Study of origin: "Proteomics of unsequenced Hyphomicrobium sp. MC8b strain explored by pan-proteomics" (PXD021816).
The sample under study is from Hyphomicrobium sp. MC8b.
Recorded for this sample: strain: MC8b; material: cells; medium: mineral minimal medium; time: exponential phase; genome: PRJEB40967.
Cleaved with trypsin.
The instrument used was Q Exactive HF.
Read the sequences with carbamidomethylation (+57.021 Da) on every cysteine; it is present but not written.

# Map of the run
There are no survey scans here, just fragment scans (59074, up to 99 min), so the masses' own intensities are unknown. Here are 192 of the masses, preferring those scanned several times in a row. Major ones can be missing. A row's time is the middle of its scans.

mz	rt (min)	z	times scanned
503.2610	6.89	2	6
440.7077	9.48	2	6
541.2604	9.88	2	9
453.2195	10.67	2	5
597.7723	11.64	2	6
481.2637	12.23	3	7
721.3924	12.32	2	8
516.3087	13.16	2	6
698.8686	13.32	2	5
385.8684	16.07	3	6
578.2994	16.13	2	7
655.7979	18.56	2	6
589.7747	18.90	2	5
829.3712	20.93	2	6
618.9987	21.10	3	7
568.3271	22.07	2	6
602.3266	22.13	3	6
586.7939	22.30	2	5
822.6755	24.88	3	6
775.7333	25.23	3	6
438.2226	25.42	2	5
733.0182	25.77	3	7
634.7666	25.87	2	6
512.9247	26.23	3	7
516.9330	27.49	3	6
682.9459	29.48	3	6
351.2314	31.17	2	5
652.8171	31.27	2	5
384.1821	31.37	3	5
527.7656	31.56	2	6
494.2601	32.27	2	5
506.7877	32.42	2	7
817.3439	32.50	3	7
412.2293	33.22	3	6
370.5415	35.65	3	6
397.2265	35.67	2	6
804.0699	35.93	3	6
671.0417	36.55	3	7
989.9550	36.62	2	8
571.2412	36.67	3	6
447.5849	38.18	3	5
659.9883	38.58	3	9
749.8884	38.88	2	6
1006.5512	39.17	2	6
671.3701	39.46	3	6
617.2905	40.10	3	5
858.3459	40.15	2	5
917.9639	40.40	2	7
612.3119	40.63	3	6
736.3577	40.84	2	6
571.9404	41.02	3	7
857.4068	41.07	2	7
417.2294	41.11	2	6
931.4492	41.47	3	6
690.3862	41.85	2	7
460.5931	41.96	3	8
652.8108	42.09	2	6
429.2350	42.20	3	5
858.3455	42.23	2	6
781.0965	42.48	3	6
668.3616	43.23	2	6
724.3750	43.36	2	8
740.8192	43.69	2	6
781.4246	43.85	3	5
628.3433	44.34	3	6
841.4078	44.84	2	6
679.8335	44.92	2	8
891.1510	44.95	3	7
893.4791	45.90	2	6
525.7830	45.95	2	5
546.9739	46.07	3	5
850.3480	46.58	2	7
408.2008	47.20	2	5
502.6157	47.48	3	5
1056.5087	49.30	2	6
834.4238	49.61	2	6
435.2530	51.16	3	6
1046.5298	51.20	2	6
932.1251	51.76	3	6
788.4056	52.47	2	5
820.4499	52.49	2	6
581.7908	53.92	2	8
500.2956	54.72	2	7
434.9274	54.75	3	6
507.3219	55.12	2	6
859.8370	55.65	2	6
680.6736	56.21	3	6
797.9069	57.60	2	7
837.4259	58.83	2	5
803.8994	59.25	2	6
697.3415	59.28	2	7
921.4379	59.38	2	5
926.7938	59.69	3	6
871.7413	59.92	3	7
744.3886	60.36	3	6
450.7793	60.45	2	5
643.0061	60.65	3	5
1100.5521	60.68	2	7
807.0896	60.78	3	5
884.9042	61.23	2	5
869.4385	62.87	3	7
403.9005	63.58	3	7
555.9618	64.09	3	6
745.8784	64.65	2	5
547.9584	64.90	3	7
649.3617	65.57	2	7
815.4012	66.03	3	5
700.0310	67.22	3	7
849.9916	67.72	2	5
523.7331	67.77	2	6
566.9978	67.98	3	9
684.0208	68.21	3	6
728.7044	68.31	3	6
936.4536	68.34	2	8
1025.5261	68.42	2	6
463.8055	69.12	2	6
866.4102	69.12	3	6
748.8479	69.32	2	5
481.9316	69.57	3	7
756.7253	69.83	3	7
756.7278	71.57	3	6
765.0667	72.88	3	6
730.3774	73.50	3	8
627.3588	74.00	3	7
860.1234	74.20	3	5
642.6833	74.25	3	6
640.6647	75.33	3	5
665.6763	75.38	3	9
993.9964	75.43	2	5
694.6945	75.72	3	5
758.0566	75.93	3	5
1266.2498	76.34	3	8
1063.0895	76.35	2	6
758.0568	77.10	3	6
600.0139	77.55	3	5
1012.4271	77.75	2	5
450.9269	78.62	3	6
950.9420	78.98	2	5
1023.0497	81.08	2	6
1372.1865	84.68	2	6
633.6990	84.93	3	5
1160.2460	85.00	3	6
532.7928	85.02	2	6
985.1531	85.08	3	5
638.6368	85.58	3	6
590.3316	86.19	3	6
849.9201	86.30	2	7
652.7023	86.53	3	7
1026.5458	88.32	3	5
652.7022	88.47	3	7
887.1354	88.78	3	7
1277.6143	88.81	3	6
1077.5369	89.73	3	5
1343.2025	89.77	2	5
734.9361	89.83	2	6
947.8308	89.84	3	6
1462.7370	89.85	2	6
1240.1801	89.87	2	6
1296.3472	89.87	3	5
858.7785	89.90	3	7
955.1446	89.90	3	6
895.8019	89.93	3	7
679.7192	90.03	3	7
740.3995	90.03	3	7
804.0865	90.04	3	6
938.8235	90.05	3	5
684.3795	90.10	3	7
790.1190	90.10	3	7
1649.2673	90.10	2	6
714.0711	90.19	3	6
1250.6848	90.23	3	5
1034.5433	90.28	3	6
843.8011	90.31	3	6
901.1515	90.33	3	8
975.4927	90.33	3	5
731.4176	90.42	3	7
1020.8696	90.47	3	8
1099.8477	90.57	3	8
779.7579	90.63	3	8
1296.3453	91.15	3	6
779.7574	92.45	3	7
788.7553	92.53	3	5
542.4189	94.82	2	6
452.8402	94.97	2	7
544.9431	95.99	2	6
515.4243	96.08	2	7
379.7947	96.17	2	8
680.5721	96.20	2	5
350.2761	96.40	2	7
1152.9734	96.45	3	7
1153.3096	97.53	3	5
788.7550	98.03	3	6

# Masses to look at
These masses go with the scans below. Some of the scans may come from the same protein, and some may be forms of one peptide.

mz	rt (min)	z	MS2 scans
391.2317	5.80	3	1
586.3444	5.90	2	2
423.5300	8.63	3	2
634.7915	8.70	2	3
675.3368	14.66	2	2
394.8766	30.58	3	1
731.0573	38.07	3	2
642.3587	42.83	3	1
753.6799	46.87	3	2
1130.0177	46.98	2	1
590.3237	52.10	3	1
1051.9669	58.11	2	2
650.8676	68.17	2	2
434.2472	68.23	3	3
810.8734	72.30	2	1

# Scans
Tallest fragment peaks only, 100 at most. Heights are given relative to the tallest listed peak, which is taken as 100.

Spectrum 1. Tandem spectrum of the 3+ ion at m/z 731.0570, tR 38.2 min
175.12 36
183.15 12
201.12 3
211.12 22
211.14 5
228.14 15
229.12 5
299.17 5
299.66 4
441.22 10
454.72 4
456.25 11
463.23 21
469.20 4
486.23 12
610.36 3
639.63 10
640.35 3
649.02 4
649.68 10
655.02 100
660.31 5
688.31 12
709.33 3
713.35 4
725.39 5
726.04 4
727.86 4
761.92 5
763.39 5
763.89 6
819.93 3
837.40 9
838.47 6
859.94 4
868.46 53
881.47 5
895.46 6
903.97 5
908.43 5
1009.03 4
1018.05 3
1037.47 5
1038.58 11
Fragment assignments: 175.12 y1, 441.22 y3, 299.17 y4++, 463.23 y7++, 727.86 y12++, 763.39 y13++, 819.93 y14++, 868.46 y15++, 655.02 y17+++, 229.12 b2, 456.25 b4, 838.47 b8, 1038.58 b10, 1009.03 b18++, 709.33 y5-NH3, 837.40 y6-NH3, 908.43 y7-NH3, 454.72 y7-NH3++, 1037.47 y8-NH3, 859.94 y15-NH3++, 201.12 a2, 725.39 parent-NH3+++, 183.15 PI-CO internal, 211.14 PI internal, 228.14 AR internal, 763.89 y13++ isotope
Match: LDARPIATLSVEAQERHER (firm)
Protein: RNA polymerase-binding transcription factor DksA (dksA, A0A1I7N342, Hyphomicrobium facile)

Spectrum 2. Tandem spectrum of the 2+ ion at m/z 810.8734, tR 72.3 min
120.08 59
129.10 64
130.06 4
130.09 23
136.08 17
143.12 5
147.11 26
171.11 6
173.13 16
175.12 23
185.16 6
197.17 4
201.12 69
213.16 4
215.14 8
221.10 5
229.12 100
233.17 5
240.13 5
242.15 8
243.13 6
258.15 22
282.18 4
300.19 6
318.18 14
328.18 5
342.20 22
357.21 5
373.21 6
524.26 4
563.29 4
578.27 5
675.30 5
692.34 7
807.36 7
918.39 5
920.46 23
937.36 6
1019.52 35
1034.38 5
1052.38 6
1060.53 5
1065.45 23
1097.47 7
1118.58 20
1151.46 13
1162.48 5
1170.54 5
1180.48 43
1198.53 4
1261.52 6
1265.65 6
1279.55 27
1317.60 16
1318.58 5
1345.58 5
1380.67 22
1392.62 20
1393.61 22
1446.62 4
Fragment assignments: -
Match: no peptide assigned

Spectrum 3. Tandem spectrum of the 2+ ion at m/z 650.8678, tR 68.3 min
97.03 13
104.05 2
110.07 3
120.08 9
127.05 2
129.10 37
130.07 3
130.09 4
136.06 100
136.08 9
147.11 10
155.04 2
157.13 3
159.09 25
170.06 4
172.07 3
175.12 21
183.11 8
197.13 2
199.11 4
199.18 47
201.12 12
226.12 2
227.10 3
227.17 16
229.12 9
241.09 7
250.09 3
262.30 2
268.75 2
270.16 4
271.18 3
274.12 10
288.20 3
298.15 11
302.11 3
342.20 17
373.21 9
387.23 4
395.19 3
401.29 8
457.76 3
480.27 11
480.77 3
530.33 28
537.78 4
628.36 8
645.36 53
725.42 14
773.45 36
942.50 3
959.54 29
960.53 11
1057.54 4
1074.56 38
Fragment assignments: 175.12 y1, 288.20 y2, 401.29 y3, 530.33 y4, 645.36 y5, 773.45 y6, 387.23 y6++, 959.54 y7, 480.27 y7++, 1074.56 y8, 537.78 y8++, 227.17 b2, 342.20 b3, 271.18 y2-NH3, 942.50 y7-NH3, 1057.54 y8-NH3, 199.18 a2, 201.12 LD-CO internal, 229.12 LD internal, 274.12 DW-CO internal, 302.11 DW internal, 159.09 W immonium
Match: LLDWKDEILR (firm)
Protein: a variant or close relative of RNA polymerase-binding transcription factor DksA (dksA, A0A1I7N342, Hyphomicrobium facile)

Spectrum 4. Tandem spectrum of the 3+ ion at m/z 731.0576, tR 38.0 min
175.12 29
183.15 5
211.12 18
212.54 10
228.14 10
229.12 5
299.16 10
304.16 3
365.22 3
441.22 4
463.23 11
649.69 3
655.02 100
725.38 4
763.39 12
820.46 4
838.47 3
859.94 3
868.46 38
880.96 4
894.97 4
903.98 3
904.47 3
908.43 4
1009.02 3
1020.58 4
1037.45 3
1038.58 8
The same precursor as scan 1 and at about the same time. The peaks in common include scan 1's b18++, y1, y3, y4++, y7++, y13++, y15++ and y17+++.
Fragment assignments: 175.12 y1, 304.16 y2, 441.22 y3, 299.16 y4++, 463.23 y7++, 763.39 y13++, 868.46 y15++, 655.02 y17+++, 229.12 b2, 838.47 b8, 1038.58 b10, 1009.02 b18++, 908.43 y7-NH3, 859.94 y15-NH3++, 820.46 b8-H2O, 1020.58 b10-H2O, 725.38 parent-NH3+++, 228.14 AR internal
Match: LDARPIATLSVEAQERHER (firm)
Protein: RNA polymerase-binding transcription factor DksA (dksA, A0A1I7N342, Hyphomicrobium facile)

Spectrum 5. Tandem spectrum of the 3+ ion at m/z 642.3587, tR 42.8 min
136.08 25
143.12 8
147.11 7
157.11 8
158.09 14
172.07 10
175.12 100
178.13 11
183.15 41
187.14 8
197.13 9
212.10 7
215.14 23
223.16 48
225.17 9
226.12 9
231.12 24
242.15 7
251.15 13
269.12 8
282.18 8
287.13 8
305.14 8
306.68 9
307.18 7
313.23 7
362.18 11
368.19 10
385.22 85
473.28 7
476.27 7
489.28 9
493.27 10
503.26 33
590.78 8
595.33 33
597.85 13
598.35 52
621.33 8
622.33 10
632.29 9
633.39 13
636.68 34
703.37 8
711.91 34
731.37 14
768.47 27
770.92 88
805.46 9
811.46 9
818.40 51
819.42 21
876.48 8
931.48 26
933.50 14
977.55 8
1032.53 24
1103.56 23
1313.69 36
Fragment assignments: 175.12 y1, 503.26 y4, 632.29 y5, 731.37 y6, 818.40 y7, 931.48 y8, 1032.53 y9, 1103.56 y10, 1313.69 y12, 770.92 y14++, 385.22 b3, 306.68 b5++, 597.85 b11++, 711.91 b13++, 811.46 b15++, 157.11 y1-H2O, 158.09 y1-NH3, 287.13 y2-NH3, 876.48 y16-NH3++, 368.19 b3-NH3, 595.33 b5-NH3, 805.46 b7-NH3, 977.55 b9-NH3, 489.28 b9-NH3++, 636.68 parent-NH3+++, 187.14 TL-CO internal, 197.13 TL-H2O internal, 215.14 TL internal, 282.18 PIA internal
Match: RLDARPIATLSVEAQER (firm)
Protein: RNA polymerase-binding transcription factor DksA (dksA, A0A1I7N342, Hyphomicrobium facile)

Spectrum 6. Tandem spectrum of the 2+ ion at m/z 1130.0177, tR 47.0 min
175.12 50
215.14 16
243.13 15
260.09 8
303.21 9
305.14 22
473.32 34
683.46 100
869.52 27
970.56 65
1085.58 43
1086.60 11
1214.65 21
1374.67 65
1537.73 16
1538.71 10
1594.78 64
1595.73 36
Fragment assignments: 175.12 y1, 303.21 y2, 473.32 y4, 683.46 y6, 869.52 y8, 970.56 y9, 1085.58 y10, 1214.65 y11, 1374.67 y12, 1537.73 y13, 1594.78 y14, 243.13 b2, 215.14 a2, 260.09 DGS internal
Match: IEDGSYGYCEDTGEPIGLKR (firm)
Protein: RNA polymerase-binding transcription factor DksA (dksA, A0A1I7N342, Hyphomicrobium facile)

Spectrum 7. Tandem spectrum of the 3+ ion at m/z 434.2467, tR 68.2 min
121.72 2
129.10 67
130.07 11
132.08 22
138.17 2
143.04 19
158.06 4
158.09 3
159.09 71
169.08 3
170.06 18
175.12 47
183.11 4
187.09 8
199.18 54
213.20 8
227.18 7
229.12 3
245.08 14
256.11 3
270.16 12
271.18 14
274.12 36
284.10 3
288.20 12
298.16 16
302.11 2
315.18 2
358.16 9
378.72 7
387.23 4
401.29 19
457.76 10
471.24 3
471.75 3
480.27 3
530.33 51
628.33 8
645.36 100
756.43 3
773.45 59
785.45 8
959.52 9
The same neutral mass as scan 3, at another charge and at about the same time. Recurring here: that scan's y1, y2, y3, y4, y5, y6, y6++ and y7++.
Fragment assignments: 175.12 y1, 288.20 y2, 401.29 y3, 530.33 y4, 645.36 y5, 773.45 y6, 387.23 y6++, 480.27 y7++, 227.18 b2, 158.09 y1-NH3, 271.18 y2-NH3, 628.33 y5-NH3, 756.43 y6-NH3, 378.72 y6-NH3++, 471.75 y7-NH3++, 199.18 a2, 229.12 LD internal, 245.08 DE internal, 274.12 DW-CO internal, 302.11 DW internal, 315.18 WK internal, 358.16 DEI internal, 471.24 DEIL internal, 159.09 W immonium
Match: LLDWKDEILR (firm)
Protein: a variant or close relative of RNA polymerase-binding transcription factor DksA (dksA, A0A1I7N342, Hyphomicrobium facile)

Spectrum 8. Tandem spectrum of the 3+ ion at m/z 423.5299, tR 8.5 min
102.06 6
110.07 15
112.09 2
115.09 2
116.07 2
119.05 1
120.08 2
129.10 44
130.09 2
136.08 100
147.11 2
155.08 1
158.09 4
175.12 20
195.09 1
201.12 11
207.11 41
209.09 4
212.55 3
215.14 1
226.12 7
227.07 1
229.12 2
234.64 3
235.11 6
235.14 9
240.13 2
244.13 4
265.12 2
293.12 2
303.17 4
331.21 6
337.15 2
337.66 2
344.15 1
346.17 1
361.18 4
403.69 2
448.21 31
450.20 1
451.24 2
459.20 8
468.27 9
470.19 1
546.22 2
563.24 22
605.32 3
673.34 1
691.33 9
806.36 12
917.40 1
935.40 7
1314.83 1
Fragment assignments: 175.12 y1, 361.18 y3, 448.21 y4, 563.24 y5, 691.33 y6, 346.17 y6++, 806.36 y7, 403.69 y7++, 935.40 y8, 235.11 b2, 158.09 y1-NH3, 546.22 y5-NH3, 337.66 y6-NH3++, 917.40 y8-H2O, 459.20 y8-H2O++, 207.11 a2, 201.12 VE-CO internal, 229.12 VE internal, 244.13 DK internal, 102.06 E immonium, 112.09 R-NH3 immonium, 136.08 Y immonium
Match: AYVEDKDSGER (firm)
Protein: Large ribosomal subunit protein bL32 (rpmF, A0A1I7NQ14, Hyphomicrobium facile)

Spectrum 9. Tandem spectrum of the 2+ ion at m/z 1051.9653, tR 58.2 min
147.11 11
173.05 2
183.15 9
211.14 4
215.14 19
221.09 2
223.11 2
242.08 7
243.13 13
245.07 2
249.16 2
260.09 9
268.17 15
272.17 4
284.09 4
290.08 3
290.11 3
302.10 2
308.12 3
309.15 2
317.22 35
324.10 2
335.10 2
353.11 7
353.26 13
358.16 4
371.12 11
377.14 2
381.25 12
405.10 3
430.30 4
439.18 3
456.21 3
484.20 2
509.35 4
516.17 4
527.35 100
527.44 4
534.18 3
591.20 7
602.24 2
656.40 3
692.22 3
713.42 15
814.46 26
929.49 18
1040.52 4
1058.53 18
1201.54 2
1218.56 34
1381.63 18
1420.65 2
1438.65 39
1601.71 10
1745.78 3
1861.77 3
Compared with scan 6, this peptide measures about 156.10 Da lighter. The peaks in common include scan 6's b2. Shifted by that mass: scan 6's y2 to 147.11 (y1 here), y4 to 317.22 (y3 here), y6 to 527.35 (y5 here), y8 to 713.42 (y7 here), y9 to 814.46 (y8 here).
Fragment assignments: 147.11 y1, 317.22 y3, 430.30 y4, 527.35 y5, 656.40 y6, 713.42 y7, 814.46 y8, 929.49 y9, 1058.53 y10, 1218.56 y11, 1381.63 y12, 1438.65 y13, 1601.71 y14, 1745.78 y16, 243.13 b2, 358.16 b3, 1040.52 y10-H2O, 1201.54 y11-NH3, 1420.65 y13-H2O, 484.20 b5-H2O, 215.14 a2, 173.05 DG internal, 183.15 PI-CO internal, 211.14 PI internal, 221.09 YG internal, 242.08 DGS-H2O internal, 245.07 ED internal, 260.09 DGS internal, 268.17 PIG internal, 284.09 EDG-H2O internal, 290.08 CE internal, 290.11 GSY-H2O internal, 302.10 EDG internal, 308.12 GSY internal, 324.10 YC internal, 381.25 PIGL internal
Match: IEDGSYGYCEDTGEPIGLK (firm)
Protein: RNA polymerase-binding transcription factor DksA (dksA, A0A1I7N342, Hyphomicrobium facile)

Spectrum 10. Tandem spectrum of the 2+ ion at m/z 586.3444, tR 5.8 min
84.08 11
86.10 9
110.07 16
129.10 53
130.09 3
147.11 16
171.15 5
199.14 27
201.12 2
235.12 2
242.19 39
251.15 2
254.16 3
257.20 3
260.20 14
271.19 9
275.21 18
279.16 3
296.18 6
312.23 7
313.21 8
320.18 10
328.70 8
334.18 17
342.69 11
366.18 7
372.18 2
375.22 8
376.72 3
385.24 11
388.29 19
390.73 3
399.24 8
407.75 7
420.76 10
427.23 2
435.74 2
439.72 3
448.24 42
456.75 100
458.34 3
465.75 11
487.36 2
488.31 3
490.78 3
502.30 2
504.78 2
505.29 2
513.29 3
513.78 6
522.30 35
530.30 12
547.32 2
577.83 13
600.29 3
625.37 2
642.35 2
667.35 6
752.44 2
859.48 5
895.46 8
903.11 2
Fragment assignments: 147.11 y1, 260.20 y2, 375.22 y3, 488.31 y4, 625.37 y5, 859.48 y7, 313.21 b2, 547.32 b4, 342.69 b5++, 399.24 b6++, 456.75 b7++, 513.29 b8++, 129.10 y1-H2O, 130.09 y1-NH3, 242.19 y2-H2O, 296.18 b2-NH3, 530.30 b4-NH3, 667.35 b5-NH3, 334.18 b5-NH3++, 390.73 b6-NH3++, 895.46 b7-NH3, 448.24 b7-NH3++, 504.78 b8-NH3++, 577.83 parent-NH3++, 235.12 PH internal, 251.15 HI internal, 254.16 RP internal, 366.18 HID internal, 372.18 PHH internal, 600.29 PHHID internal, 84.08 K-NH3 immonium, 86.10 L/I immonium, 110.07 H immonium
Match: RRPHHIDLK (firm)
Protein: Large ribosomal subunit protein bL32 (rpmF, A0A1I7NQ14, Hyphomicrobium facile)

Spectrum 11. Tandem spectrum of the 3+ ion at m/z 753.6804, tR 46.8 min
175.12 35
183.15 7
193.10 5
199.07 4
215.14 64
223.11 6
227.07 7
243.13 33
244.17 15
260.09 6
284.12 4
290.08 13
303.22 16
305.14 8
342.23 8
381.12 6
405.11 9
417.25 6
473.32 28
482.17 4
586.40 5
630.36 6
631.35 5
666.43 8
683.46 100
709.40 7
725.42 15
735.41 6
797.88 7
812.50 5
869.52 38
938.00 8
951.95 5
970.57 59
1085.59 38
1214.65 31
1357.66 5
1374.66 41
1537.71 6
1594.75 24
The same neutral mass as scan 6, in a different charge state and at about the same time. Recurring here: scan 6's y6, y8, y9, y10, y11, y12, y13 and y14.
Fragment assignments: 175.12 y1, 303.22 y2, 473.32 y4, 586.40 y5, 683.46 y6, 342.23 y6++, 812.50 y7, 869.52 y8, 970.57 y9, 1085.59 y10, 1214.65 y11, 1374.66 y12, 1537.71 y13, 1594.75 y14, 797.88 y14++, 243.13 b2, 666.43 y6-NH3, 1357.66 y12-NH3, 215.14 a2, 260.09 DGS internal, 284.12 GEP internal, 290.08 CE internal, 381.12 GYC internal, 405.11 CED internal
Match: IEDGSYGYCEDTGEPIGLKR (firm)
Protein: RNA polymerase-binding transcription factor DksA (dksA, A0A1I7N342, Hyphomicrobium facile)

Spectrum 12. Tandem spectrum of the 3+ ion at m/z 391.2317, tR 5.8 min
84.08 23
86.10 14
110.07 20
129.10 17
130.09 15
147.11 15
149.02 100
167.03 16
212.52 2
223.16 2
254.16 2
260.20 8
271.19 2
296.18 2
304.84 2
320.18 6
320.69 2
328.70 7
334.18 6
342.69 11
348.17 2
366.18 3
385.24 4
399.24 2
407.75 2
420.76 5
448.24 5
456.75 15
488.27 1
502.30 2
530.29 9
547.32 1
The same neutral mass as scan 10, at another charge and at about the same time. The peaks in common include that scan's b4, b5++, b6++, b7++, y1 and y2.
Fragment assignments: 147.11 y1, 260.20 y2, 547.32 b4, 342.69 b5++, 399.24 b6++, 456.75 b7++, 129.10 y1-H2O, 130.09 y1-NH3, 296.18 b2-NH3, 530.29 b4-NH3, 334.18 b5-NH3++, 448.24 b7-NH3++, 366.18 HID internal, 84.08 K-NH3 immonium, 86.10 L/I immonium, 110.07 H immonium
Match: RRPHHIDLK (firm)
Protein: Large ribosomal subunit protein bL32 (rpmF, A0A1I7NQ14, Hyphomicrobium facile)

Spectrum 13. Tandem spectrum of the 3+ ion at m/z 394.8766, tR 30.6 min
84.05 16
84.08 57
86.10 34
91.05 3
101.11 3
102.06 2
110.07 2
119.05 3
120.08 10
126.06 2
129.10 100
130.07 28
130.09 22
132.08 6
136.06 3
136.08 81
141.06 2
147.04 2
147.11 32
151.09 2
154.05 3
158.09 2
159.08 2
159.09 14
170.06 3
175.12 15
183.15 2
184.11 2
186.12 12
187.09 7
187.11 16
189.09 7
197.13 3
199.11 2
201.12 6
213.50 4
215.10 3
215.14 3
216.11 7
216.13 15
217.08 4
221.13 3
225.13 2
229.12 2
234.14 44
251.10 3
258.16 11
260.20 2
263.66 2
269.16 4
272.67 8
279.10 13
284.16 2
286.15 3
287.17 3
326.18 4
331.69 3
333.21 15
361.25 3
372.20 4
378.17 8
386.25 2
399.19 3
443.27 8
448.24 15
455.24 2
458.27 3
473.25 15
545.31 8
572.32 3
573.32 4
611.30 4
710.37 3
Fragment assignments: 147.11 y1, 234.14 y2, 333.21 y3, 448.24 y4, 611.30 y5, 710.37 y6, 159.08 b2, 287.17 b3, 473.25 b4, 572.32 b5, 129.10 y1-H2O, 130.09 y1-NH3, 216.13 y2-H2O, 216.11 y4-NH3++, 141.06 b2-H2O, 269.16 b3-H2O, 455.24 b4-H2O, 372.20 GKW internal, 378.17 VYD internal, 84.08 K-NH3 immonium, 101.11 K immonium, 136.08 Y immonium, 159.09 W immonium
Match: TGKWVYDVSK (firm)
Protein: Methanol dehydrogenase [cytochrome c] subunit 2 (SAMN04488557_2196, A0A1I7NHA7, Hyphomicrobium facile)

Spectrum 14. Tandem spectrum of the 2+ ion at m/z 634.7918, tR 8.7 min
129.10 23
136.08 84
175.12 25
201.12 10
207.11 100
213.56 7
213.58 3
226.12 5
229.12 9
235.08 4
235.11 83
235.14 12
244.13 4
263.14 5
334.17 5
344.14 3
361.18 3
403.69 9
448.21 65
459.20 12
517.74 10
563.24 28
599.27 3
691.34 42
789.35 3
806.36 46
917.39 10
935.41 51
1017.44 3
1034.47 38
Same neutral mass as scan 8, at another charge and at about the same time. The peaks in common include that scan's y1, y3, y4, y5, y6, y7, y7++ and y8.
Fragment assignments: 175.12 y1, 361.18 y3, 448.21 y4, 563.24 y5, 691.34 y6, 806.36 y7, 403.69 y7++, 935.41 y8, 1034.47 y9, 517.74 y9++, 599.27 y10++, 235.11 b2, 334.17 b3, 917.39 y8-H2O, 459.20 y8-H2O++, 1017.44 y9-NH3, 207.11 a2, 201.12 VE-CO internal, 229.12 VE internal, 235.14 YV-CO internal, 244.13 DK internal, 263.14 YV internal, 344.14 VED internal, 136.08 Y immonium
Match: AYVEDKDSGER (firm)
Protein: Large ribosomal subunit protein bL32 (rpmF, A0A1I7NQ14, Hyphomicrobium facile)

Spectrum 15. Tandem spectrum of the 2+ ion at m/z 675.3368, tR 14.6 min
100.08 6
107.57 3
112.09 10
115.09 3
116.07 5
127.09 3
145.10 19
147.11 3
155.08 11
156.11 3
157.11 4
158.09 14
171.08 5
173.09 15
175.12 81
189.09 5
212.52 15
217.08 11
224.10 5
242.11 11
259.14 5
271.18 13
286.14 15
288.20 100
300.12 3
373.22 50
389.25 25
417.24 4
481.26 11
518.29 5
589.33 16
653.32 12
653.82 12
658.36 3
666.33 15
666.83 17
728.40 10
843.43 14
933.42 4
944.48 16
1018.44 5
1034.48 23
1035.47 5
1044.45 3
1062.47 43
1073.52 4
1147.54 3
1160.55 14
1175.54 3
Fragment assignments: 175.12 y1, 288.20 y2, 417.24 y3, 518.29 y4, 589.33 y5, 373.22 y6++, 481.26 y8++, 173.09 b2, 933.42 b9, 1062.47 b10, 157.11 y1-H2O, 158.09 y1-NH3, 271.18 y2-NH3, 728.40 y6-NH3, 843.43 y7-NH3, 944.48 y8-NH3, 1073.52 y9-NH3, 1160.55 y10-NH3, 155.08 b2-H2O, 242.11 b3-H2O, 1044.45 b10-H2O, 145.10 a2, 1034.48 a10, 666.33 parent-H2O++, 171.08 TS-H2O internal, 189.09 TS internal, 217.08 SE internal, 112.09 R-NH3 immonium, 666.83 parent-H2O++ isotope
Match: ATSETDRATELR (firm)
Protein: RNA polymerase-binding transcription factor DksA (dksA, A0A1I7N342, Hyphomicrobium facile)

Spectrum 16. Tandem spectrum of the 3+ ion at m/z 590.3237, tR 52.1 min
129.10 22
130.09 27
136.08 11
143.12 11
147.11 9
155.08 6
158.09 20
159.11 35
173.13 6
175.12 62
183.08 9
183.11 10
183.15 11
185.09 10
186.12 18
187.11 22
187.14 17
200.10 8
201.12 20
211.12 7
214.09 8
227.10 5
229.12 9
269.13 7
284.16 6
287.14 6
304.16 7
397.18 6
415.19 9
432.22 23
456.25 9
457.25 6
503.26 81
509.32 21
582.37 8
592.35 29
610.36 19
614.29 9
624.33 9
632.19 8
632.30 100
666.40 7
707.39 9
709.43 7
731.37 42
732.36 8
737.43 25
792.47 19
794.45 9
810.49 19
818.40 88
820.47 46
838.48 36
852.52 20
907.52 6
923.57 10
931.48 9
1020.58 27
Against scan 5, this peptide measures about 156.11 Da lighter. The peaks in common include that scan's y1, y4, y5, y6, y7 and y8. Shifted by that mass: that scan's b3 to 229.12 (b2 here).
Fragment assignments: 175.12 y1, 304.16 y2, 432.22 y3, 503.26 y4, 632.30 y5, 731.37 y6, 818.40 y7, 931.48 y8, 229.12 b2, 456.25 b4, 666.40 b6, 737.43 b7, 838.48 b8, 158.09 y1-NH3, 287.14 y2-NH3, 415.19 y3-NH3, 614.29 y5-H2O, 820.47 b8-H2O, 1020.58 b10-H2O, 201.12 a2, 709.43 a7, 810.49 a8, 159.11 SV-CO internal, 187.11 SV internal, 200.10 AQ internal
Match: LDARPIATLSVEAQER (firm)
Protein: RNA polymerase-binding transcription factor DksA (dksA, A0A1I7N342, Hyphomicrobium facile)

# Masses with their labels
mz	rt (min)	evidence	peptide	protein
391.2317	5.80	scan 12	RRPHHIDLK	rpmF
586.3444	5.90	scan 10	RRPHHIDLK	rpmF
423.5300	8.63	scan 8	AYVEDKDSGER	rpmF
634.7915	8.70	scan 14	AYVEDKDSGER	rpmF
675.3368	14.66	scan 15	ATSETDRATELR	dksA
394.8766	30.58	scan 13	TGKWVYDVSK	Methanol dehydrogenase [cytochrome c] subunit 2 (A0A1I7NHA7)
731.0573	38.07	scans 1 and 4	LDARPIATLSVEAQERHER	dksA
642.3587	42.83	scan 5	RLDARPIATLSVEAQER	dksA
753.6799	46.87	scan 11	IEDGSYGYCEDTGEPIGLKR	dksA
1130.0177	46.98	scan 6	IEDGSYGYCEDTGEPIGLKR	dksA
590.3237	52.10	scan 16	LDARPIATLSVEAQER	dksA
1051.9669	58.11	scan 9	IEDGSYGYCEDTGEPIGLK	dksA
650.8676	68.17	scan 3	LLDWKDEILR	a variant or close relative of dksA
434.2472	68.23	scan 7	LLDWKDEILR	a variant or close relative of dksA
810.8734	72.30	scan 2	unlabelled	-

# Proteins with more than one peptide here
- Scans 1, 3, 4, 5, 6, 7, 9, 11, 15 and 16: 7 peptides of RNA polymerase-binding transcription factor DksA (dksA, A0A1I7N342, Hyphomicrobium facile) or of its close relatives.
- Scans 8, 10, 12 and 14: 2 peptides of Large ribosomal subunit protein bL32 (rpmF, A0A1I7NQ14, Hyphomicrobium facile). These scans cover residues 26-45 of its 61 residues.